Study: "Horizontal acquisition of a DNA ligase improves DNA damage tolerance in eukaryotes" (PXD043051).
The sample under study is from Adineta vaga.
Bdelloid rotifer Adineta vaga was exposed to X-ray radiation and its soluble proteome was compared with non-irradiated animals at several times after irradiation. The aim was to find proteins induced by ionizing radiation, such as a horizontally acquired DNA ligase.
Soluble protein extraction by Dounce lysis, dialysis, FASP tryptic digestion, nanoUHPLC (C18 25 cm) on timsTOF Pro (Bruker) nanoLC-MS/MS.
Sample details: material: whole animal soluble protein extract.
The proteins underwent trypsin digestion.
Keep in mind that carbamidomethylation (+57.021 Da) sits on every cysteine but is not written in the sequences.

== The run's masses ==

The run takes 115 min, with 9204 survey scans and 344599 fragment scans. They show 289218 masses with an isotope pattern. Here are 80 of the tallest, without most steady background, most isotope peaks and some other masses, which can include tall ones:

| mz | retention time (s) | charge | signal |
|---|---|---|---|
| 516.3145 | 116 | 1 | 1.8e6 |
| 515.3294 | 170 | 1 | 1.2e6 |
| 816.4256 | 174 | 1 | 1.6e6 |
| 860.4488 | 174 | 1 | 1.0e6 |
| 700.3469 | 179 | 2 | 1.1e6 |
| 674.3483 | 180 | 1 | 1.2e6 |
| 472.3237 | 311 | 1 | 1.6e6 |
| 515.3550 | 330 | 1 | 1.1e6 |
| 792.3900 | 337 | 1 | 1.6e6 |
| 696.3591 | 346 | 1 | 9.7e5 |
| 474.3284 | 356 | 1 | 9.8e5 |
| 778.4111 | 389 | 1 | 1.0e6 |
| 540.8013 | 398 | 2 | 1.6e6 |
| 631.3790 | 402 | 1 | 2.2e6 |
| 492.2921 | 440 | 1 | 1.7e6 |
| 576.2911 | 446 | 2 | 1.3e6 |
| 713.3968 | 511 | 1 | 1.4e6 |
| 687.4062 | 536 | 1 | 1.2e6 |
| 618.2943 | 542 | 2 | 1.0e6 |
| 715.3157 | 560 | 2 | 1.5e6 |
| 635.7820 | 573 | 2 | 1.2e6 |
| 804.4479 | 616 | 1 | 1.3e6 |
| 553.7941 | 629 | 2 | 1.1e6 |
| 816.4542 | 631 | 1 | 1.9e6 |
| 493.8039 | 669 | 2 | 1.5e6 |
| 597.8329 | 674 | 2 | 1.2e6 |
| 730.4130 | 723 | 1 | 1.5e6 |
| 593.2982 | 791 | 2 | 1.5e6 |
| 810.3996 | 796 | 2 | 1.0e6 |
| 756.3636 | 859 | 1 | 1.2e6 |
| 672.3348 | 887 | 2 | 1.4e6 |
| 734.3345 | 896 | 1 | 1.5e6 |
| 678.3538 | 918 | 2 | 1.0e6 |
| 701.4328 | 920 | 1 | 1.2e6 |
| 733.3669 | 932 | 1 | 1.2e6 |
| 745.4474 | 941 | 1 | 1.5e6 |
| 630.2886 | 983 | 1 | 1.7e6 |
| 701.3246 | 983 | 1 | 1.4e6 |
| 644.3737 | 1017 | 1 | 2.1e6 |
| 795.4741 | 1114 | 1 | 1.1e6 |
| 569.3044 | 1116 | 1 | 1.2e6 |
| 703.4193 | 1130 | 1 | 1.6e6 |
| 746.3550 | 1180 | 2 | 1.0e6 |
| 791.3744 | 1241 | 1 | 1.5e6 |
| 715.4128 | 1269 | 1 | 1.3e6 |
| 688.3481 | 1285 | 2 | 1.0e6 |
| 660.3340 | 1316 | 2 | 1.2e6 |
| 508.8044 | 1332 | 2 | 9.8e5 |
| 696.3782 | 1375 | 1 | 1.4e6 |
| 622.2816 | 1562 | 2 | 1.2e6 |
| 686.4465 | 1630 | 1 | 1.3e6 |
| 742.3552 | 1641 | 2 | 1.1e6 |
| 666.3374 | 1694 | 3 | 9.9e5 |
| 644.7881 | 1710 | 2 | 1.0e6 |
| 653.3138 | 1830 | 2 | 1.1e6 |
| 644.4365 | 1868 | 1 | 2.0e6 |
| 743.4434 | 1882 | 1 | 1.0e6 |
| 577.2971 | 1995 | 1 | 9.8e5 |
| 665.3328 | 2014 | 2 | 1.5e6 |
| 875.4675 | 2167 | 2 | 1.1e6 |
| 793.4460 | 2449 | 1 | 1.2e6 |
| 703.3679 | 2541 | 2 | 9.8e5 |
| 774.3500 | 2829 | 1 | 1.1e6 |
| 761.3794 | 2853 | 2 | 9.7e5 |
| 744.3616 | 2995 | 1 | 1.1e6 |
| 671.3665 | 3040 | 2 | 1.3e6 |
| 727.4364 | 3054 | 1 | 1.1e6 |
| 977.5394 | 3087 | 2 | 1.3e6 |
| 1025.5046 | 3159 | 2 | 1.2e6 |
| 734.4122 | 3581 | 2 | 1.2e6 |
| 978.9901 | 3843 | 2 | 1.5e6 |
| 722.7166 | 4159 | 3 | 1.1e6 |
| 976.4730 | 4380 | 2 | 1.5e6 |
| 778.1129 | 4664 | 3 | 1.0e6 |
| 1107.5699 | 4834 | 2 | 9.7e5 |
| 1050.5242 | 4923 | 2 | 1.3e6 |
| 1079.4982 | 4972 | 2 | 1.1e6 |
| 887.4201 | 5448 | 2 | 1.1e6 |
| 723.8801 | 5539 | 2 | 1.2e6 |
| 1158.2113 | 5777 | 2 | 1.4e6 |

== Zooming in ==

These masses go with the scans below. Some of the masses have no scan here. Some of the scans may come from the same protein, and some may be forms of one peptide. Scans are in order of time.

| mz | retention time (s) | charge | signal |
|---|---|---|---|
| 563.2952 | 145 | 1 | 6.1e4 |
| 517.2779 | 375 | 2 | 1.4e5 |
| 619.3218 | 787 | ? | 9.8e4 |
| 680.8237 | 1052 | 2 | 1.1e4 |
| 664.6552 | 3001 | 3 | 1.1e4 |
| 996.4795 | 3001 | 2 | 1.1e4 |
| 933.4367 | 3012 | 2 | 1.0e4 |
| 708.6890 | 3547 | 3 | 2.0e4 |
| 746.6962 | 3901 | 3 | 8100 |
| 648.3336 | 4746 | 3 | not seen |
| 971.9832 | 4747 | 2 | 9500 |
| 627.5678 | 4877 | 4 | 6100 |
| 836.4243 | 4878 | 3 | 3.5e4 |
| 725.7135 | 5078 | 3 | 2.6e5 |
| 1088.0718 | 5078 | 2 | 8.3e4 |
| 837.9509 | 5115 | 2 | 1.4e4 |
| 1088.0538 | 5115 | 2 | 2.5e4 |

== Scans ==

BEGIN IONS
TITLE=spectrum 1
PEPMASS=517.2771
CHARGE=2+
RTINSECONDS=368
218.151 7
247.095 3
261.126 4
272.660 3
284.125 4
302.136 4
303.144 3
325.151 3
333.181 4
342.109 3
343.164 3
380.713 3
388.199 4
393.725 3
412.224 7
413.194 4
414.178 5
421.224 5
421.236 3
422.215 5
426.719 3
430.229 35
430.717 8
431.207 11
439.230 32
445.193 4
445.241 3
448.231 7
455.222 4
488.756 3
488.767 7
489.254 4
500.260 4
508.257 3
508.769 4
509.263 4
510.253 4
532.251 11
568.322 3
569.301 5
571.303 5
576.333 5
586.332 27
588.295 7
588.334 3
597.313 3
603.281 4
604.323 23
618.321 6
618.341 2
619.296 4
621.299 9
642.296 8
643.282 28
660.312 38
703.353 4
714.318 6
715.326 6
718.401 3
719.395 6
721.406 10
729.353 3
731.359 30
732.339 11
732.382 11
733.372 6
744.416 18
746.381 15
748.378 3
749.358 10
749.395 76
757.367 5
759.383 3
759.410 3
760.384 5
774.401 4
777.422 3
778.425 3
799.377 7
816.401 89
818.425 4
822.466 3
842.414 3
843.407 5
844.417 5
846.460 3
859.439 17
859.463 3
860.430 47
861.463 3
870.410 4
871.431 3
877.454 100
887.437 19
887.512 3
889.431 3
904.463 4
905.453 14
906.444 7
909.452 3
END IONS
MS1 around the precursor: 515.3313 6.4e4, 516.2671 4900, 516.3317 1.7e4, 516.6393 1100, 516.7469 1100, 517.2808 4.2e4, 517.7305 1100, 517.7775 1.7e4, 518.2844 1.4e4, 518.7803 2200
Rank 1: GVQYRPDAK, 99%
Protein: 6-phosphofructokinase (XAT740_LOCUS45604, A0A815ZF07, Adineta ricciae)
Identified fragments:
218.151,y_2+
333.181,y_3+
430.229,y_4+
586.332,y_5+
749.395,y_6+
877.454,y_7+
439.230,y_7++
488.767,y_8++
604.323,b_5+
816.401,b_7+
887.437,b_8+
412.224,y_4-H2O+
568.322,y_5-H2O+
569.301,y_5-NH3+
859.439,y_7-H2O+
860.430,y_7-NH3+
430.717,y_7-NH3++
799.377,b_7-NH3+
870.410,b_8-NH3+
508.769,prec-NH3++
284.125,internal PDA
448.231,internal QYR
532.251,internal YRPD

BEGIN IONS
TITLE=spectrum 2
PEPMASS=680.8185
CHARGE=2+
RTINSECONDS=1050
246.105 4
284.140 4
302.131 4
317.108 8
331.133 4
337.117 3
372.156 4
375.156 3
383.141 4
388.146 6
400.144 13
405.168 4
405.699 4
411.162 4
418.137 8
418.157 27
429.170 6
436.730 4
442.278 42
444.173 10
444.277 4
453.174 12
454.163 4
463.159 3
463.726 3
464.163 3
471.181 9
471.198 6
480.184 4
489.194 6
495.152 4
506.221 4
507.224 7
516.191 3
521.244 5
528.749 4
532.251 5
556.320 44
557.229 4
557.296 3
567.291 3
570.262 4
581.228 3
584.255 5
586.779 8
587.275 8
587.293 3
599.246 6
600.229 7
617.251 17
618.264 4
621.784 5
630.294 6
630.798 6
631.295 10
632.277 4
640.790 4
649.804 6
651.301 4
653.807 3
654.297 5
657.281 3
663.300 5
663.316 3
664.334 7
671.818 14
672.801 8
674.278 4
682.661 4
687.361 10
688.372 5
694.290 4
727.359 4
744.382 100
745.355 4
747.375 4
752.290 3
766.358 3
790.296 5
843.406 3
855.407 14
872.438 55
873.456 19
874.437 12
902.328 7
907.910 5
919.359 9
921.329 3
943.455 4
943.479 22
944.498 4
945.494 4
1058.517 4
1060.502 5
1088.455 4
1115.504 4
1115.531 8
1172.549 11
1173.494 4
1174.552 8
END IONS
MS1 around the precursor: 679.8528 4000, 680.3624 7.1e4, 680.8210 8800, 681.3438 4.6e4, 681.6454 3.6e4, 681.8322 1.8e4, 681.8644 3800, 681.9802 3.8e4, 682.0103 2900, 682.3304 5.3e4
Rank 1: TSGGDAQGMNPAVR, 99%
Protein: 6-phosphofructokinase (XAT740_LOCUS45604, A0A815ZF07, Adineta ricciae)
Identified fragments:
442.278,y_4+
556.320,y_5+
687.361,y_6+
744.382,y_7+
872.438,y_8+
943.479,y_9+
1115.531,y_11+
1172.549,y_12+
586.779,y_12++
630.294,y_13++
246.105,b_3+
418.157,b_5+
489.194,b_6+
617.251,b_7+
674.278,b_8+
919.359,b_10+
727.359,y_7-NH3+
855.407,y_8-NH3+
463.726,y_9-NH3++
521.244,y_10-NH3++
621.784,y_13-NH3++
400.144,b_5-H2O+
471.181,b_6-H2O+
599.246,b_7-H2O+
600.229,b_7-NH3+
902.328,b_10-NH3+
671.818,prec-H2O++
317.108,internal SGGD
630.798,y_13++ 13C

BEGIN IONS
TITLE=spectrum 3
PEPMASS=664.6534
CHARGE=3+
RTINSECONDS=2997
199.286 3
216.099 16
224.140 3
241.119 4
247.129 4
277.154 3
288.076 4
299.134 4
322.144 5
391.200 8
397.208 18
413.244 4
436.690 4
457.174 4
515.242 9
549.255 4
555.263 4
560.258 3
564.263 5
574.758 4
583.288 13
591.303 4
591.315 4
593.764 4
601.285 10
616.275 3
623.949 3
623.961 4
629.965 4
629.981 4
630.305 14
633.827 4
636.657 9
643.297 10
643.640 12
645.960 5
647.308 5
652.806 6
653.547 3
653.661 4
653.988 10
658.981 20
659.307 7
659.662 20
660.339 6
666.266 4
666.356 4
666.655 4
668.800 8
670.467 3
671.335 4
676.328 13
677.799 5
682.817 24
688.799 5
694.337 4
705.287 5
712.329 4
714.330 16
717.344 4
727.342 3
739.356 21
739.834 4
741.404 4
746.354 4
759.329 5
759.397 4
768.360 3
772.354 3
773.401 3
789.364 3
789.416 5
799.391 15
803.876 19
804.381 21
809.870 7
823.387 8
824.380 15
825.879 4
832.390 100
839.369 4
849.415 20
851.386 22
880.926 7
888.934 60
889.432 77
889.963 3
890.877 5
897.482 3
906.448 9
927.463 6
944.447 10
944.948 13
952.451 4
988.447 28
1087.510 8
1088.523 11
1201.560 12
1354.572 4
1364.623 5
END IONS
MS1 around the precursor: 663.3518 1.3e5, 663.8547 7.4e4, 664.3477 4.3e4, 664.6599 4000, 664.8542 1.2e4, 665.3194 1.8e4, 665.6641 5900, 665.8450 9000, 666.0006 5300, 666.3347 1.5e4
Rank 1: SQIGELYNVHHMWSYK, 99%
Protein: 6-phosphofructokinase (XAT740_LOCUS45604, A0A815ZF07, Adineta ricciae)
Identified fragments:
397.208,y_3+
583.288,y_4+
714.330,y_5+
851.386,y_6+
988.447,y_7+
1087.510,y_8+
1201.560,y_9+
601.285,y_9++
1364.623,y_10+
682.817,y_10++
739.356,y_11++
803.876,y_12++
832.390,y_13++
555.263,y_13+++
888.934,y_14++
216.099,b_2+
515.242,b_5+
823.387,y_13-H2O++
944.447,y_15-NH3++
789.364,b_13-H2O++
658.981,prec-NH3+++
277.154,internal LY
391.200,internal LYN
804.381,y_12++ 13C
889.432,y_14++ 13C
944.948,y_15-NH3++ 13C
1088.523,y_8+ 13C

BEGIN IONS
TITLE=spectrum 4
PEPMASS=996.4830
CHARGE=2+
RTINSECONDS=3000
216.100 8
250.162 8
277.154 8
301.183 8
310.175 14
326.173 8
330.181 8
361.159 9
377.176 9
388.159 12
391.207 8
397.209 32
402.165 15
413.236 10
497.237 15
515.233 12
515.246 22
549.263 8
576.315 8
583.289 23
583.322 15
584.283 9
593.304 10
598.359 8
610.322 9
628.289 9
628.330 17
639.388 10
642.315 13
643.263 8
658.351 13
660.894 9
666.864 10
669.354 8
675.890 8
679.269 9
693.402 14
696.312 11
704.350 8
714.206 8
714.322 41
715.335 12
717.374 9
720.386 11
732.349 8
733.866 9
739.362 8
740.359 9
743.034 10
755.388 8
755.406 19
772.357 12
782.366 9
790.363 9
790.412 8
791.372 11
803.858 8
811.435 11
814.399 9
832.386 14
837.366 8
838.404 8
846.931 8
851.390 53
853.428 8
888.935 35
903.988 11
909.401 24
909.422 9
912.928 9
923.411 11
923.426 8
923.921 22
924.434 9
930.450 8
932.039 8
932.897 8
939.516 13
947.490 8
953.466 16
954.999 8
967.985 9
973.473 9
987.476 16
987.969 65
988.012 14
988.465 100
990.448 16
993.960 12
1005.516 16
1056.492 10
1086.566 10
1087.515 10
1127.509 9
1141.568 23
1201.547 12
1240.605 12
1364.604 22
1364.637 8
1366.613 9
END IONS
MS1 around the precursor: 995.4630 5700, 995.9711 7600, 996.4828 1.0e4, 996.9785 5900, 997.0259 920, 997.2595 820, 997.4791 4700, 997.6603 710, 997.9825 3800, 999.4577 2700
The same neutral mass as scan 3, in a different charge state and at about the same time. Recurring here: scan 3's y_6+, y_7+, y_8+, y_9+, y_10+, y_11++, y_13++ and y_14++.
Rank 1: SQIGELYNVHHMWSYK, 99%
Protein: 6-phosphofructokinase (XAT740_LOCUS45604, A0A815ZF07, Adineta ricciae)
Identified fragments:
310.175,y_2+
397.209,y_3+
583.289,y_4+
714.322,y_5+
851.390,y_6+
988.465,y_7+
1087.515,y_8+
1201.547,y_9+
1364.637,y_10+
739.362,y_11++
832.386,y_13++
888.935,y_14++
216.100,b_2+
515.246,b_5+
628.330,b_6+
1141.568,b_10+
923.426,b_15++
696.312,y_5-H2O+
497.237,b_5-H2O+
610.322,b_6-H2O+
301.183,a_3+
987.476,prec-H2O++
987.969,prec-NH3++
277.154,internal LY

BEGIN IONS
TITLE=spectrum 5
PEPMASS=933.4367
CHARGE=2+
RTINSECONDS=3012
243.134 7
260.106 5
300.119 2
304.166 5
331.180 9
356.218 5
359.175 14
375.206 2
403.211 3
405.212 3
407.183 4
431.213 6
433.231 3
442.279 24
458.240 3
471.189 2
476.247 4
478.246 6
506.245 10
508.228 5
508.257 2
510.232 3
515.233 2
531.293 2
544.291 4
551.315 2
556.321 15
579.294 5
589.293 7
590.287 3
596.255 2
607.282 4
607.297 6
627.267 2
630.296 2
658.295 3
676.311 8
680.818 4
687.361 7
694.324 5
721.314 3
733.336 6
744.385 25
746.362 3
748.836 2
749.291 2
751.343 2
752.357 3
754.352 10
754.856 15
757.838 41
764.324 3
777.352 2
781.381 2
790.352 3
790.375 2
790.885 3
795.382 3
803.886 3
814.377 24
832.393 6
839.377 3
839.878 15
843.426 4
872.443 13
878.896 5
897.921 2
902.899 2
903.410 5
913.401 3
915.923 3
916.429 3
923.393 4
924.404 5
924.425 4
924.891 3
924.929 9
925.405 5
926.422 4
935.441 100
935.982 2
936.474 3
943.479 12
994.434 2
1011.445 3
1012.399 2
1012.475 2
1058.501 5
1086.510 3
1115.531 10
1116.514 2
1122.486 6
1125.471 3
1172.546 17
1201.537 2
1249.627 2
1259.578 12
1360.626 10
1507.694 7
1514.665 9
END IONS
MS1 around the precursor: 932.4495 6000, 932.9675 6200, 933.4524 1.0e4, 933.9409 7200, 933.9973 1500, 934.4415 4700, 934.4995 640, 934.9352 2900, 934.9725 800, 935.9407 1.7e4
Compared with scan 2, the neutral mass is about 505.24 Da heavier. The peaks in common include scan 2's y_5+, y_6+, y_7+, y_8+, y_9+, y_11+, y_12+ and y_13++. Moved by the same mass: that scan's b_3+ to 751.343 (b_8+ here), b_5+ to 923.393 (b_10+ here), b_6+ to 994.434 (b_11+ here), b_7+ to 1122.486 (b_12+ here).
Rank 1: AMGVFTSGGDAQGMNPAVR, 99%
Protein: 6-phosphofructokinase (XAT740_LOCUS45604, A0A815ZF07, Adineta ricciae)
Identified fragments:
442.279,y_4+
556.321,y_5+
687.361,y_6+
744.385,y_7+
872.443,y_8+
943.479,y_9+
1058.501,y_10+
1115.531,y_11+
1172.546,y_12+
1259.578,y_13+
630.296,y_13++
1360.626,y_14+
680.818,y_14++
1507.694,y_15+
754.352,y_15++
803.886,y_16++
832.393,y_17++
897.921,y_18++
260.106,b_3+
359.175,b_4+
506.245,b_5+
607.297,b_6+
694.324,b_7+
751.343,b_8+
923.393,b_10+
994.434,b_11+
1122.486,b_12+
795.382,y_16-NH3++
676.311,b_7-H2O+
733.336,b_8-H2O+
790.352,b_9-H2O+
331.180,a_4+
478.246,a_5+
579.294,a_6+
924.425,prec-H2O++
924.929,prec-NH3++
304.166,internal GVF
405.212,internal GVFT
754.856,y_15++ 13C
924.404,b_10+ 13C

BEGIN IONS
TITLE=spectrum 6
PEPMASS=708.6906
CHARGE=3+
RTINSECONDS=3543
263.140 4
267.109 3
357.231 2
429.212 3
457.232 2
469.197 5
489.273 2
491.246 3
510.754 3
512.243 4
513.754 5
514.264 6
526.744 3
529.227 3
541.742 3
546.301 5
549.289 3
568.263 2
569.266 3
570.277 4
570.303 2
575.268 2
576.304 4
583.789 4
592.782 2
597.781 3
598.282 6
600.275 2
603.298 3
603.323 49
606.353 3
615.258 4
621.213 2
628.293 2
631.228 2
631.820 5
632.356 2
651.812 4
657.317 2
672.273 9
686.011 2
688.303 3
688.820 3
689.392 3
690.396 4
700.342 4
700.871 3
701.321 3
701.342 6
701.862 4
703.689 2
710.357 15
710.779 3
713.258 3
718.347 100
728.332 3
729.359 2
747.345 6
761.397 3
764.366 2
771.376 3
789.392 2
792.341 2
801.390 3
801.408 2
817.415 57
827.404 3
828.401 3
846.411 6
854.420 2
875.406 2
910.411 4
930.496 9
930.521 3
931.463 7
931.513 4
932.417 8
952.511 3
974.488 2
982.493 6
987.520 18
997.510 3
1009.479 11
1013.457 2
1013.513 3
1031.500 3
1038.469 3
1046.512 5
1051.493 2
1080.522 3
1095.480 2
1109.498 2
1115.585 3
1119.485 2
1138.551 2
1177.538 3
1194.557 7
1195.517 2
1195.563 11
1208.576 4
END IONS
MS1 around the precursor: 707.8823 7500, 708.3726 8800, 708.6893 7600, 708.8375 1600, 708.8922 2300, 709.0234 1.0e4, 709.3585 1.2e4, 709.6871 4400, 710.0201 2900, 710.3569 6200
Rank 1: VYFIHEGYQGLVDGGNSIR, 99%
Protein: 6-phosphofructokinase (XAT740_LOCUS45604, A0A815ZF07, Adineta ricciae)
Identified fragments:
489.273,y_4+
546.301,y_5+
603.323,y_6+
718.347,y_7+
817.415,y_8+
930.496,y_9+
987.520,y_10+
1115.585,y_11+
801.390,y_15++
931.463,y_17++
263.140,b_2+
789.392,b_6+
846.411,b_7+
1009.479,b_8+
569.266,b_9++
1194.557,b_10+
597.781,b_10++
875.406,b_16++
357.231,y_3-H2O+
700.342,y_7-H2O+
701.321,y_7-NH3+
457.232,y_9-NH3++
549.289,y_11-H2O++
771.376,b_6-H2O+
828.401,b_7-H2O+
1177.538,b_10-NH3+
910.411,b_17-NH3++
761.397,a_6+
267.109,internal HE

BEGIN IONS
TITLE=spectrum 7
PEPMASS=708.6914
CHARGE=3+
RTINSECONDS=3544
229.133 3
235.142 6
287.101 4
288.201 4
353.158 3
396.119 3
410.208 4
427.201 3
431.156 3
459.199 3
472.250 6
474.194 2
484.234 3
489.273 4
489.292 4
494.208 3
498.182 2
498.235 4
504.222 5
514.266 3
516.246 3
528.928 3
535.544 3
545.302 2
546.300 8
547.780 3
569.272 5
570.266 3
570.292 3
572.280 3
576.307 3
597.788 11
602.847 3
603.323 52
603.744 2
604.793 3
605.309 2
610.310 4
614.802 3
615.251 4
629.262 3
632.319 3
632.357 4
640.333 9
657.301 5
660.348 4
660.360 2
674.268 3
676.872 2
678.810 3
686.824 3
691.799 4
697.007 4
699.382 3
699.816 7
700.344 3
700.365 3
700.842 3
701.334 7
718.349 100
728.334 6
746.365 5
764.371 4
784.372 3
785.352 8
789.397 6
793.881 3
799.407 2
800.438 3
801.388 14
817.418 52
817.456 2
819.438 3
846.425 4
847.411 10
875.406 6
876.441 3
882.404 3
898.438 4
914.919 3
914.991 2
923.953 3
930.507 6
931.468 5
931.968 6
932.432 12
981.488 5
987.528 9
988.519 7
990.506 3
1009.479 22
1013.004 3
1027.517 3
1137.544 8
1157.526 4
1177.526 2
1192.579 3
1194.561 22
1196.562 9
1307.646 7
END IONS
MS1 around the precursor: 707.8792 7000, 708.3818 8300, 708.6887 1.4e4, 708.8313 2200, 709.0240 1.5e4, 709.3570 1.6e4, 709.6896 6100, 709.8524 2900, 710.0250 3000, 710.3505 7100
The same precursor as scan 6 and at about the same time. Recurring here: that scan's y_5+, y_6+, y_7+, y_8+, y_9+, y_10+, y_15++ and y_17++.
Rank 1: VYFIHEGYQGLVDGGNSIR, 99%
Protein: 6-phosphofructokinase (XAT740_LOCUS45604, A0A815ZF07, Adineta ricciae)
Identified fragments:
288.201,y_2+
489.273,y_4+
546.300,y_5+
603.323,y_6+
718.349,y_7+
817.418,y_8+
930.507,y_9+
987.528,y_10+
801.388,y_15++
931.468,y_17++
1013.004,y_18++
410.208,b_3+
660.348,b_5+
789.397,b_6+
846.425,b_7+
1009.479,b_8+
1137.544,b_9+
569.272,b_9++
1194.561,b_10+
597.788,b_10++
1307.646,b_11+
875.406,b_16++
472.250,y_4-NH3+
700.344,y_7-H2O+
701.334,y_7-NH3+
799.407,y_8-H2O+
1177.526,b_10-NH3+
235.142,a_2+
632.357,a_5+
981.488,a_8+
931.968,y_17++ 13C

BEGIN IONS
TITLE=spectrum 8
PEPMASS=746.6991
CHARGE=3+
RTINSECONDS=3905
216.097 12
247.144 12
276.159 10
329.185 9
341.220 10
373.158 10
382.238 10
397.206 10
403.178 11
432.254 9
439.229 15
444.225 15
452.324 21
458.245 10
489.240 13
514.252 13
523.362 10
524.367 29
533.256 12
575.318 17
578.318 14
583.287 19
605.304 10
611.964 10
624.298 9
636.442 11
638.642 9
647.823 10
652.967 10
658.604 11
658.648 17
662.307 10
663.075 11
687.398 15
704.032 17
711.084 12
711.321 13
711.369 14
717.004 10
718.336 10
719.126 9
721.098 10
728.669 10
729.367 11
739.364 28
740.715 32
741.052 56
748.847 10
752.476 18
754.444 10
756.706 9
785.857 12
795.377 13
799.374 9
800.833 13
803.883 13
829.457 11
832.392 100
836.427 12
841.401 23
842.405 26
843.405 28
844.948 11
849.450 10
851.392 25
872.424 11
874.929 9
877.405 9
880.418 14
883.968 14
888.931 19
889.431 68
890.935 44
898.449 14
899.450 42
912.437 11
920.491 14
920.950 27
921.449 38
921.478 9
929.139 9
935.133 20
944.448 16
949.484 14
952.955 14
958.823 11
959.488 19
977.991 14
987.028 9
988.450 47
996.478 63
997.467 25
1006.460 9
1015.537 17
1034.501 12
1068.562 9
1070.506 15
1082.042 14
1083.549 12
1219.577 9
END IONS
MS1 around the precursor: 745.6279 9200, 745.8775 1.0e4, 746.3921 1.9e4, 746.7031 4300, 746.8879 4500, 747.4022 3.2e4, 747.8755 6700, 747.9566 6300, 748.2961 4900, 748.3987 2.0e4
Compared with scan 4, the neutral mass is about 246.12 Da heavier. The peaks in common include scan 4's y_3+, y_4+, y_6+, y_7+, y_11++, y_13++ and y_14++.
Rank 1: VFSQIGELYNVHHMWSYK, 99%
Protein: 6-phosphofructokinase (XAT740_LOCUS45604, A0A815ZF07, Adineta ricciae)
Identified fragments:
397.206,y_3+
583.287,y_4+
851.392,y_6+
988.450,y_7+
739.364,y_11++
803.883,y_12++
832.392,y_13++
888.931,y_14++
952.955,y_15++
996.478,y_16++
247.144,b_2+
575.318,b_5+
921.449,b_15++
1070.506,y_8-NH3+
795.377,y_12-NH3++
880.418,y_14-NH3++
944.448,y_15-NH3++
444.225,b_4-H2O+
912.437,b_15-H2O++
329.185,internal SQI

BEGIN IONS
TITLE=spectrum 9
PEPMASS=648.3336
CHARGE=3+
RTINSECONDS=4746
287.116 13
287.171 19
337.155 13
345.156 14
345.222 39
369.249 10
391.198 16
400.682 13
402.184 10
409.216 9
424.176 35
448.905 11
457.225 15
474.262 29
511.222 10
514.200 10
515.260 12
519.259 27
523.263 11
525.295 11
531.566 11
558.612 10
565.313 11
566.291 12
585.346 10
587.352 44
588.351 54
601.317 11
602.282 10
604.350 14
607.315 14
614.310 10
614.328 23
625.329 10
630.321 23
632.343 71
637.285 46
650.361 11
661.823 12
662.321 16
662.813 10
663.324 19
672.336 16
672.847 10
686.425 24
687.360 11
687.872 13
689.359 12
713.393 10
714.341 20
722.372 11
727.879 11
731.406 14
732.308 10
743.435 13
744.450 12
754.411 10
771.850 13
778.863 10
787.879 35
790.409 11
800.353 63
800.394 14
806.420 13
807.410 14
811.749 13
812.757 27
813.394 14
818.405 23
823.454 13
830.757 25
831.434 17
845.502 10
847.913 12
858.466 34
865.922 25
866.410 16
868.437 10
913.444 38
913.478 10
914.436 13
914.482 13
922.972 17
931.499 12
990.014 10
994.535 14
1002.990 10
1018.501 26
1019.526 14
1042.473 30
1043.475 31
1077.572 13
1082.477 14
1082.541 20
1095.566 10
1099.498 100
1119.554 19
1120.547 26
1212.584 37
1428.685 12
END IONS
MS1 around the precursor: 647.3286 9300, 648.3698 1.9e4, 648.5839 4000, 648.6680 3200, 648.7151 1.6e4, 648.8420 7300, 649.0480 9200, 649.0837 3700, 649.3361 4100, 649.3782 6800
Rank 1: VLGVFSQIGELYNVHHM, 99%
Protein: 6-phosphofructokinase (XAT740_LOCUS45604, A0A815ZF07, Adineta ricciae)
Identified fragments:
287.116,y_2+
424.176,y_3+
637.285,y_5+
800.353,y_6+
400.682,y_6++
913.444,y_7+
457.225,y_7++
1042.473,y_8+
1099.498,y_9+
1212.584,y_10+
714.341,y_12++
787.879,y_13++
558.612,y_14+++
865.922,y_15++
369.249,b_4+
731.406,b_7+
1082.477,y_9-NH3+
661.823,y_11-H2O++
662.321,y_11-NH3++
778.863,y_13-H2O++
585.346,b_6-H2O+
713.393,b_7-H2O+
391.198,internal LYN
1043.475,y_8+ 13C

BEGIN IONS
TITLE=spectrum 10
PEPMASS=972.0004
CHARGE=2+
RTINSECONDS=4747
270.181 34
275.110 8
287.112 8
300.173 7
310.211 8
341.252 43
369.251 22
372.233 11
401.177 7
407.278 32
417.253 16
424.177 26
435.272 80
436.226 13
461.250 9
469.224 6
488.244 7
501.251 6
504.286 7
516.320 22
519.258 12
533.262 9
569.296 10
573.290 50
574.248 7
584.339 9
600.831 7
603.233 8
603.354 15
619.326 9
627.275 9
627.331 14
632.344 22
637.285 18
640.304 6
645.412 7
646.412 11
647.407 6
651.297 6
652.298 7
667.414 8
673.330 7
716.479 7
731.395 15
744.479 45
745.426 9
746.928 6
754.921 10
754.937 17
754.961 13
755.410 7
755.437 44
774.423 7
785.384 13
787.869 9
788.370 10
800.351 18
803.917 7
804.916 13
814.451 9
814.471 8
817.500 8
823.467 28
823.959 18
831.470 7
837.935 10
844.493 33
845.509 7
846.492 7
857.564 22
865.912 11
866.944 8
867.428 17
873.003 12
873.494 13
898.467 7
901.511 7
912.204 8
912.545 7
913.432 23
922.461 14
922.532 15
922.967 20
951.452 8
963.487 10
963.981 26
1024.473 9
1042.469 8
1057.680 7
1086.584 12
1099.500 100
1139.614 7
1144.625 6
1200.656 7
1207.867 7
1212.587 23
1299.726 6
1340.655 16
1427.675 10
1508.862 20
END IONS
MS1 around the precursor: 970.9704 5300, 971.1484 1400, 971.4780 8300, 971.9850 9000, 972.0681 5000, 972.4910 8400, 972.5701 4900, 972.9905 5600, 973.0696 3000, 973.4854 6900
The same neutral mass as scan 9, at another charge and at about the same time. The peaks in common include that scan's y_5+, y_6+, y_7+, y_8+, y_9+, y_10+, y_13++ and y_15++.
Rank 1: VLGVFSQIGELYNVHHM, 99%
Protein: 6-phosphofructokinase (XAT740_LOCUS45604, A0A815ZF07, Adineta ricciae)
Identified fragments:
287.112,y_2+
424.177,y_3+
637.285,y_5+
800.351,y_6+
913.432,y_7+
1042.469,y_8+
1099.500,y_9+
1212.587,y_10+
1340.655,y_11+
1427.675,y_12+
787.869,y_13++
865.912,y_15++
922.461,y_16++
270.181,b_3+
369.251,b_4+
516.320,b_5+
603.354,b_6+
731.395,b_7+
844.493,b_8+
901.511,b_9+
1024.473,y_8-H2O+
341.252,a_4+
963.487,prec-NH3++
788.370,y_13++ 13C
922.967,y_16++ 13C

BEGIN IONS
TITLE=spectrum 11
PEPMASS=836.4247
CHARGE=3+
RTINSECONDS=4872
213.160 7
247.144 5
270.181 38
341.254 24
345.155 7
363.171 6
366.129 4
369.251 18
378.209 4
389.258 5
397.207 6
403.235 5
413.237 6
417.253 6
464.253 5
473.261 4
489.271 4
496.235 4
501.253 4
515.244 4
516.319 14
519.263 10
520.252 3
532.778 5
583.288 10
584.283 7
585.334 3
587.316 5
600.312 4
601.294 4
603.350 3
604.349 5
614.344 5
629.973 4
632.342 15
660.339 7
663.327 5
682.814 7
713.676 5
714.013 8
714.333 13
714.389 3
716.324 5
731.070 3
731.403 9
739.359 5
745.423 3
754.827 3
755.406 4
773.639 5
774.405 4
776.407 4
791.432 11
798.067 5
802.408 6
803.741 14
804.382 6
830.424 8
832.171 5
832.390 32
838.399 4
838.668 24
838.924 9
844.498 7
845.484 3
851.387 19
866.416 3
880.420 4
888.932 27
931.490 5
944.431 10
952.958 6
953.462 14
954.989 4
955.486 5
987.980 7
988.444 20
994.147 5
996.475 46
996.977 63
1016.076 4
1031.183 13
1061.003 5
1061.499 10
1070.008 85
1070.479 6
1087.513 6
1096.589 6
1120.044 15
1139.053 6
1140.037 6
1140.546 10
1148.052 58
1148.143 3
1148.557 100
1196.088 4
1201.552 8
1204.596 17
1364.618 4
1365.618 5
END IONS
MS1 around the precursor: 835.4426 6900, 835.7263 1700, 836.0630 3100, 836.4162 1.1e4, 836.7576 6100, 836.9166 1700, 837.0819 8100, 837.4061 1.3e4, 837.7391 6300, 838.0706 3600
Against scan 8, this peptide measures about 269.18 Da heavier. Recurring here: scan 8's y_4+, y_6+, y_7+, y_11++, y_13++, y_14++, y_15++ and y_16++. Shifted by that mass: scan 8's b_2+ to 516.319 (b_5+ here), b_5+ to 844.498 (b_8+ here).
Rank 1: VLGVFSQIGELYNVHHMWSYK, 99%
Protein: 6-phosphofructokinase (XAT740_LOCUS45604, A0A815ZF07, Adineta ricciae)
Identified fragments:
397.207,y_3+
583.288,y_4+
714.333,y_5+
851.387,y_6+
988.444,y_7+
1087.513,y_8+
1201.552,y_9+
1364.618,y_10+
682.814,y_10++
739.359,y_11++
832.390,y_13++
888.932,y_14++
952.958,y_15++
996.475,y_16++
1070.008,y_17++
1148.052,y_19++
1204.596,y_20++
213.160,b_2+
270.181,b_3+
369.251,b_4+
516.319,b_5+
603.350,b_6+
731.403,b_7+
844.498,b_8+
1070.479,y_8-NH3+
880.420,y_14-NH3++
1061.003,y_17-H2O++
1061.499,y_17-NH3++
1139.053,y_19-H2O++
1196.088,y_20-NH3++
585.334,b_6-H2O+
714.389,b_7-NH3+
341.254,a_4+
830.424,prec-H2O+++
247.144,internal VF
413.237,internal IGEL
996.977,y_16++ 13C
1148.557,y_19++ 13C
1365.618,y_10+ 13C

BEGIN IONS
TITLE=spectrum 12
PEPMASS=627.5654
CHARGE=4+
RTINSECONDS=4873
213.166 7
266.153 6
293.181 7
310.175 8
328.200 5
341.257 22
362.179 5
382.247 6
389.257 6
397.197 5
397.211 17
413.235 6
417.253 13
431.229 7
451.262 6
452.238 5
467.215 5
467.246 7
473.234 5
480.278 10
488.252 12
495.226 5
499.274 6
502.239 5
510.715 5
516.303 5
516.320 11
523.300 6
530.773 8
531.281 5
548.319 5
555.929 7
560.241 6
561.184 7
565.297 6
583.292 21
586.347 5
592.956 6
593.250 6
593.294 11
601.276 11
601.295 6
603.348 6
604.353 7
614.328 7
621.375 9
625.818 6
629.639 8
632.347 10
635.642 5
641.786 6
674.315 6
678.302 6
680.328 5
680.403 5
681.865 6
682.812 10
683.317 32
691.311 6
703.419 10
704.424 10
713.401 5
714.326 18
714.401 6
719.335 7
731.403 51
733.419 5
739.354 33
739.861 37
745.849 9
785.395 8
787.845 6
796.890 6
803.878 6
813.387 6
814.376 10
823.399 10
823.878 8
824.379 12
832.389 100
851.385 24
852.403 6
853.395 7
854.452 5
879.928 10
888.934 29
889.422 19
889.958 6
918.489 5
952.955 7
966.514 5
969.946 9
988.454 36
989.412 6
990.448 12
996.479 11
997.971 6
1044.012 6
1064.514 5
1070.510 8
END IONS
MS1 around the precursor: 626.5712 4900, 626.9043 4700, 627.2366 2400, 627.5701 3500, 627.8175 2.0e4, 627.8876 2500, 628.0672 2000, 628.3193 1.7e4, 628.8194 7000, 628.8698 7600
Same neutral mass as scan 11, in a different charge state and at about the same time. The peaks in common include scan 11's y_6+, y_7+, y_10++, y_11++, y_13++, y_14++, y_15++ and y_16++.
Rank 1: VLGVFSQIGELYNVHHMWSYK, 99%
Protein: 6-phosphofructokinase (XAT740_LOCUS45604, A0A815ZF07, Adineta ricciae)
Identified fragments:
310.175,y_2+
397.211,y_3+
583.292,y_4+
714.326,y_5+
851.385,y_6+
988.454,y_7+
601.276,y_9++
682.812,y_10++
739.354,y_11++
803.878,y_12++
832.389,y_13++
888.934,y_14++
592.956,y_14+++
952.955,y_15++
635.642,y_15+++
996.479,y_16++
516.320,b_5+
603.348,b_6+
731.403,b_7+
823.878,y_13-NH3++
879.928,y_14-H2O++
713.401,b_7-H2O+
703.419,a_7+
593.294,y_14+++ 13C
739.861,y_11++ 13C
824.379,y_13-NH3++ 13C

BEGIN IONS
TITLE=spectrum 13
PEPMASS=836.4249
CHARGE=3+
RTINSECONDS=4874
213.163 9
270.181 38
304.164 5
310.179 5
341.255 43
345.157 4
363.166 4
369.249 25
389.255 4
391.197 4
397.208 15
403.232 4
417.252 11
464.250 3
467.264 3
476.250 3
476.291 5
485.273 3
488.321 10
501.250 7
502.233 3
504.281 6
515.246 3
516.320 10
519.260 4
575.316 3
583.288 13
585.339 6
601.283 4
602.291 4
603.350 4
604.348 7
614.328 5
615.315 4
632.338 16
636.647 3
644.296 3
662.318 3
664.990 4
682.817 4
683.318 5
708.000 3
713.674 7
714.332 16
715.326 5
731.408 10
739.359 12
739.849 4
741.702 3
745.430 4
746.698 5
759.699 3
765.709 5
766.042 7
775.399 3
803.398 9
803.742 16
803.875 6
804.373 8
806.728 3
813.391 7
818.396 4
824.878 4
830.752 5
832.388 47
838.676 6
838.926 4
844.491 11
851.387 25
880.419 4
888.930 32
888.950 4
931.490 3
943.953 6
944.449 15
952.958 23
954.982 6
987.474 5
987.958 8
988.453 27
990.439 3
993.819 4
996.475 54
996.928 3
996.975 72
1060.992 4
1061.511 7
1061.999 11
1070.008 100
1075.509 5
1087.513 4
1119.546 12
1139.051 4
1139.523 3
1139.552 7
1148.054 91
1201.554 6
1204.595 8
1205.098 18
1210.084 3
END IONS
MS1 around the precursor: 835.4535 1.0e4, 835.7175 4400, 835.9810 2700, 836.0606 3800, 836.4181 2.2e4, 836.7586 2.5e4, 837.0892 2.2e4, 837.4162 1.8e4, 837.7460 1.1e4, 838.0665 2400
Same precursor as scan 11 and at about the same time. Shared peaks include scan 11's y_11++, y_13++, y_14++, y_15++, y_16++, y_17++, y_19++ and y_20++.
Rank 1: VLGVFSQIGELYNVHHMWSYK, 99%
Protein: 6-phosphofructokinase (XAT740_LOCUS45604, A0A815ZF07, Adineta ricciae)
Identified fragments:
310.179,y_2+
397.208,y_3+
583.288,y_4+
714.332,y_5+
851.387,y_6+
988.453,y_7+
1087.513,y_8+
1201.554,y_9+
601.283,y_9++
682.817,y_10++
739.359,y_11++
803.875,y_12++
832.388,y_13++
888.930,y_14++
952.958,y_15++
996.475,y_16++
1070.008,y_17++
1119.546,y_18++
746.698,y_18+++
1148.054,y_19++
765.709,y_19+++
1204.595,y_20++
803.398,y_20+++
213.163,b_2+
270.181,b_3+
369.249,b_4+
516.320,b_5+
603.350,b_6+
731.408,b_7+
844.491,b_8+
880.419,y_14-NH3++
943.953,y_15-H2O++
944.449,y_15-NH3++
987.474,y_16-H2O++
987.958,y_16-NH3++
1139.051,y_19-H2O++
585.339,b_6-H2O+
888.950,b_16-NH3++
341.255,a_4+
488.321,a_5+
830.752,prec-NH3+++
304.164,internal GVF
345.157,internal FSQ-H2O
363.166,internal FSQ
391.197,internal LYN
417.252,internal LGVF
476.250,internal FSQI
683.318,y_10++ 13C
766.042,y_19+++ 13C
804.373,y_12++ 13C
996.975,y_16++ 13C
1139.552,y_19-H2O++ 13C
1205.098,y_20++ 13C

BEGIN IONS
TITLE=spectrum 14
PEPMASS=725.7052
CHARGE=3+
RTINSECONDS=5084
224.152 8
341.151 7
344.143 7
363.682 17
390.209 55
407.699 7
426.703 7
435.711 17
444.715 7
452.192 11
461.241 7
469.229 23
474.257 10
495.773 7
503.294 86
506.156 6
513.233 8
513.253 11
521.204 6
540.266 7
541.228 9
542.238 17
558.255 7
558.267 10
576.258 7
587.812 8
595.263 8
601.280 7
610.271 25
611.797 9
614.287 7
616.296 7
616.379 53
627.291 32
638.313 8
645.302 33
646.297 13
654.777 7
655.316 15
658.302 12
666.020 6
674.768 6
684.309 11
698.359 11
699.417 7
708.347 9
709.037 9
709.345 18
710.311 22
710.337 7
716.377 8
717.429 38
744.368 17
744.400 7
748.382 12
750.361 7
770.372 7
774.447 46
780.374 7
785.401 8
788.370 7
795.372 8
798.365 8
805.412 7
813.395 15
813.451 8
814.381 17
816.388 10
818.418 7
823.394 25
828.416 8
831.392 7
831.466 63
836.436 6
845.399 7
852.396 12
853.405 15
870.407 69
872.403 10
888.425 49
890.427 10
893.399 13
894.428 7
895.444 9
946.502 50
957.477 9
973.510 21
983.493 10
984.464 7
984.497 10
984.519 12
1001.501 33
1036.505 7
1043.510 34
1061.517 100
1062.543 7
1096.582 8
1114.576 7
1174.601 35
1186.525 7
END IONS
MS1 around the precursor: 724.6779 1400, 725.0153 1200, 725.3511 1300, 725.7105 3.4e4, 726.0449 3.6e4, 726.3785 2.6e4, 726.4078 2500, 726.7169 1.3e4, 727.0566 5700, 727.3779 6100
Rank 1: QATWASVSGILDDGGTIIGSAR, 99%
Protein: 6-phosphofructokinase (XAT740_LOCUS45604, A0A815ZF07, Adineta ricciae)
Identified fragments:
390.209,y_4+
503.294,y_5+
616.379,y_6+
717.429,y_7+
774.447,y_8+
831.466,y_9+
946.502,y_10+
1061.517,y_11+
1174.601,y_12+
587.812,y_12++
716.377,y_15++
558.267,b_5+
645.302,b_6+
744.368,b_7+
831.392,b_8+
888.425,b_9+
1001.501,b_10+
1114.576,b_11+
699.417,y_7-H2O+
813.451,y_9-H2O+
1043.510,y_11-H2O+
836.436,y_18-NH3++
540.266,b_5-H2O+
627.291,b_6-H2O+
813.395,b_8-H2O+
814.381,b_8-NH3+
870.407,b_9-H2O+
983.493,b_10-H2O+
984.464,b_10-NH3+
1096.582,b_11-H2O+
973.510,a_10+
344.143,internal LDD
984.497,b_10-H2O+ 13C

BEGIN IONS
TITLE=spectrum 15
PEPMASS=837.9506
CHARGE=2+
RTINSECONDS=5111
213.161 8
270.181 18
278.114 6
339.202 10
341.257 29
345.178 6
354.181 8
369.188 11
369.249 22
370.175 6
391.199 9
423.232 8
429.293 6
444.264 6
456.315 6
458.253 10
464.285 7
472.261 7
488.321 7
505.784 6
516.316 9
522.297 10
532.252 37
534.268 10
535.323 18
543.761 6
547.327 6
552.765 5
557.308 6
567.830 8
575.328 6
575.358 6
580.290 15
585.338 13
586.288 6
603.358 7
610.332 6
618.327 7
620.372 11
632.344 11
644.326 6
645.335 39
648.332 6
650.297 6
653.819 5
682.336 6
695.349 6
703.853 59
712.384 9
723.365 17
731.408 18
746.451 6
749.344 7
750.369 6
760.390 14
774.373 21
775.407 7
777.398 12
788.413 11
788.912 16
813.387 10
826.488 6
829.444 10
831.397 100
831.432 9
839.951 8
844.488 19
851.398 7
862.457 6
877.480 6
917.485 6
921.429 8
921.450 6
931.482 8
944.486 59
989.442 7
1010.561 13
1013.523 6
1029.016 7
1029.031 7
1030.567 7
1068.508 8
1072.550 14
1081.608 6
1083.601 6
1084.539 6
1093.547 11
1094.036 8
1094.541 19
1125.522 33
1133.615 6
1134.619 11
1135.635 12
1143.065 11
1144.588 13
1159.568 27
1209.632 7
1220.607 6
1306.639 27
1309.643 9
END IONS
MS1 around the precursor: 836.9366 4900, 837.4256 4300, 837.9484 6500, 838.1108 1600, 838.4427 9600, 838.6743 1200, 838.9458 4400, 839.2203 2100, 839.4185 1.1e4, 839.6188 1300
Against scan 9, the neutral mass is about 268.09 Da lighter. The peaks in common include that scan's b_4+ and b_7+. Moved by the same mass: scan 9's y_5+ to 369.188 (y_3+ here), y_6+ to 532.252 (y_4+ here), y_8+ to 774.373 (y_6+ here), y_9+ to 831.397 (y_7+ here), y_10+ to 944.486 (y_8+ here).
Rank 1: VLGVFSQIGELYNVH, 99%
Protein: 6-phosphofructokinase (XAT740_LOCUS45604, A0A815ZF07, Adineta ricciae)
Identified fragments:
369.188,y_3+
532.252,y_4+
645.335,y_5+
774.373,y_6+
831.397,y_7+
944.486,y_8+
1072.550,y_9+
1159.568,y_10+
580.290,y_10++
1306.639,y_11+
653.819,y_11++
788.413,y_14++
213.161,b_2+
270.181,b_3+
369.249,b_4+
516.316,b_5+
603.358,b_6+
731.408,b_7+
844.488,b_8+
1030.567,b_10+
813.387,y_7-H2O+
723.365,y_13-NH3++
585.338,b_6-H2O+
826.488,b_8-H2O+
1013.523,b_10-NH3+
341.257,a_4+
488.321,a_5+
575.358,a_6+
829.444,prec-NH3++
278.114,internal YN
391.199,internal LYN
788.912,y_14++ 13C

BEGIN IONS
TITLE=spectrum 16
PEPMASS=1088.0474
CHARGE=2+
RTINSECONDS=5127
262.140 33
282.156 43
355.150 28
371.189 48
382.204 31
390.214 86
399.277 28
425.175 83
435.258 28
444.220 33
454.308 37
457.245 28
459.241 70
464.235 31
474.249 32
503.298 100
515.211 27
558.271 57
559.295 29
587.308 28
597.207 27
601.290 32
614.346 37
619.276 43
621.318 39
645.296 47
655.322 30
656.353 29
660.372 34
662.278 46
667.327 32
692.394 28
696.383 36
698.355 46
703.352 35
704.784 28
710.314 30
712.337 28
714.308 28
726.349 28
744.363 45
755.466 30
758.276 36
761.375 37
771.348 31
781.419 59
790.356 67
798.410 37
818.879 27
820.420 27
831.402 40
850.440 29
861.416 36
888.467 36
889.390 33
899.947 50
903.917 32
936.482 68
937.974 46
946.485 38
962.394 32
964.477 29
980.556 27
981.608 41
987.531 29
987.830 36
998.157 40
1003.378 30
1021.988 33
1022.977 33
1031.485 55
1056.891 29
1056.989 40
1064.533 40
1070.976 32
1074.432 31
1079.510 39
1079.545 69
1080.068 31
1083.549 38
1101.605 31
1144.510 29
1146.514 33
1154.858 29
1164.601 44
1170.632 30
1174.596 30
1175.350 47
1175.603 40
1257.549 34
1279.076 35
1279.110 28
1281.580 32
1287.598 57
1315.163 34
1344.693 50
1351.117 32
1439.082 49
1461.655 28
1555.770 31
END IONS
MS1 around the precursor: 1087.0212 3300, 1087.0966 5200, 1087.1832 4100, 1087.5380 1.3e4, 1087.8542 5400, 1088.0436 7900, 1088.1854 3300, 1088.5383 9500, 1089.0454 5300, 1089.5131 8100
The same neutral mass as scan 14, in a different charge state. Recurring here: that scan's b_5+, b_6+, b_7+, b_8+, y_4+, y_5+, y_10+ and y_12+.
Rank 1: QATWASVSGILDDGGTIIGSAR, 90%
Protein: 6-phosphofructokinase (XAT740_LOCUS45604, A0A815ZF07, Adineta ricciae)
Identified fragments:
390.214,y_4+
503.298,y_5+
946.485,y_10+
1174.596,y_12+
1344.693,y_14+
937.974,y_19++
558.271,b_5+
645.296,b_6+
744.363,b_7+
831.402,b_8+
726.349,b_7-H2O+
1079.545,prec-NH3++
1175.603,y_12+ 13C

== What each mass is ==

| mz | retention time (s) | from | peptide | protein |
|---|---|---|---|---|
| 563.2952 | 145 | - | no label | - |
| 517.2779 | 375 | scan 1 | GVQYRPDAK | 6-phosphofructokinase (A0A815ZF07) |
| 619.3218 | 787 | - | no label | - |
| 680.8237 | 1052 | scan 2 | TSGGDAQGMNPAVR | 6-phosphofructokinase (A0A815ZF07) |
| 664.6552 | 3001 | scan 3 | SQIGELYNVHHMWSYK | 6-phosphofructokinase (A0A815ZF07) |
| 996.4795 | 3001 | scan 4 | SQIGELYNVHHMWSYK | 6-phosphofructokinase (A0A815ZF07) |
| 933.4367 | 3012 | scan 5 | AMGVFTSGGDAQGMNPAVR | 6-phosphofructokinase (A0A815ZF07) |
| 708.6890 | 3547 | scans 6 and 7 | VYFIHEGYQGLVDGGNSIR | 6-phosphofructokinase (A0A815ZF07) |
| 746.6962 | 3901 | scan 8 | VFSQIGELYNVHHMWSYK | 6-phosphofructokinase (A0A815ZF07) |
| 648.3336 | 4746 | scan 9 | VLGVFSQIGELYNVHHM | 6-phosphofructokinase (A0A815ZF07) |
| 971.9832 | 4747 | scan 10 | VLGVFSQIGELYNVHHM | 6-phosphofructokinase (A0A815ZF07) |
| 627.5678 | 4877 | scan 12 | VLGVFSQIGELYNVHHMWSYK | 6-phosphofructokinase (A0A815ZF07) |
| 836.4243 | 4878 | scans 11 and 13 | VLGVFSQIGELYNVHHMWSYK | 6-phosphofructokinase (A0A815ZF07) |
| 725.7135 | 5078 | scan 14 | QATWASVSGILDDGGTIIGSAR | 6-phosphofructokinase (A0A815ZF07) |
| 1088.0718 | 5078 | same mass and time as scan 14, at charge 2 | QATWASVSGILDDGGTIIGSAR | 6-phosphofructokinase (A0A815ZF07) |
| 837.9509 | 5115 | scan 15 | VLGVFSQIGELYNVH | 6-phosphofructokinase (A0A815ZF07) |
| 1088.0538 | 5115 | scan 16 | QATWASVSGILDDGGTIIGSAR | 6-phosphofructokinase (A0A815ZF07) |

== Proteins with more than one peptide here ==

- Scans 1, 2, 3, 4, 5, 6, 7, 8, 9, 10, 11, 12, 13, 14, 15 and 16: 10 peptides of 6-phosphofructokinase (XAT740_LOCUS45604, A0A815ZF07, Adineta ricciae). These scans cover residues 193-222, 337-355 and 368-408 of its 712 residues.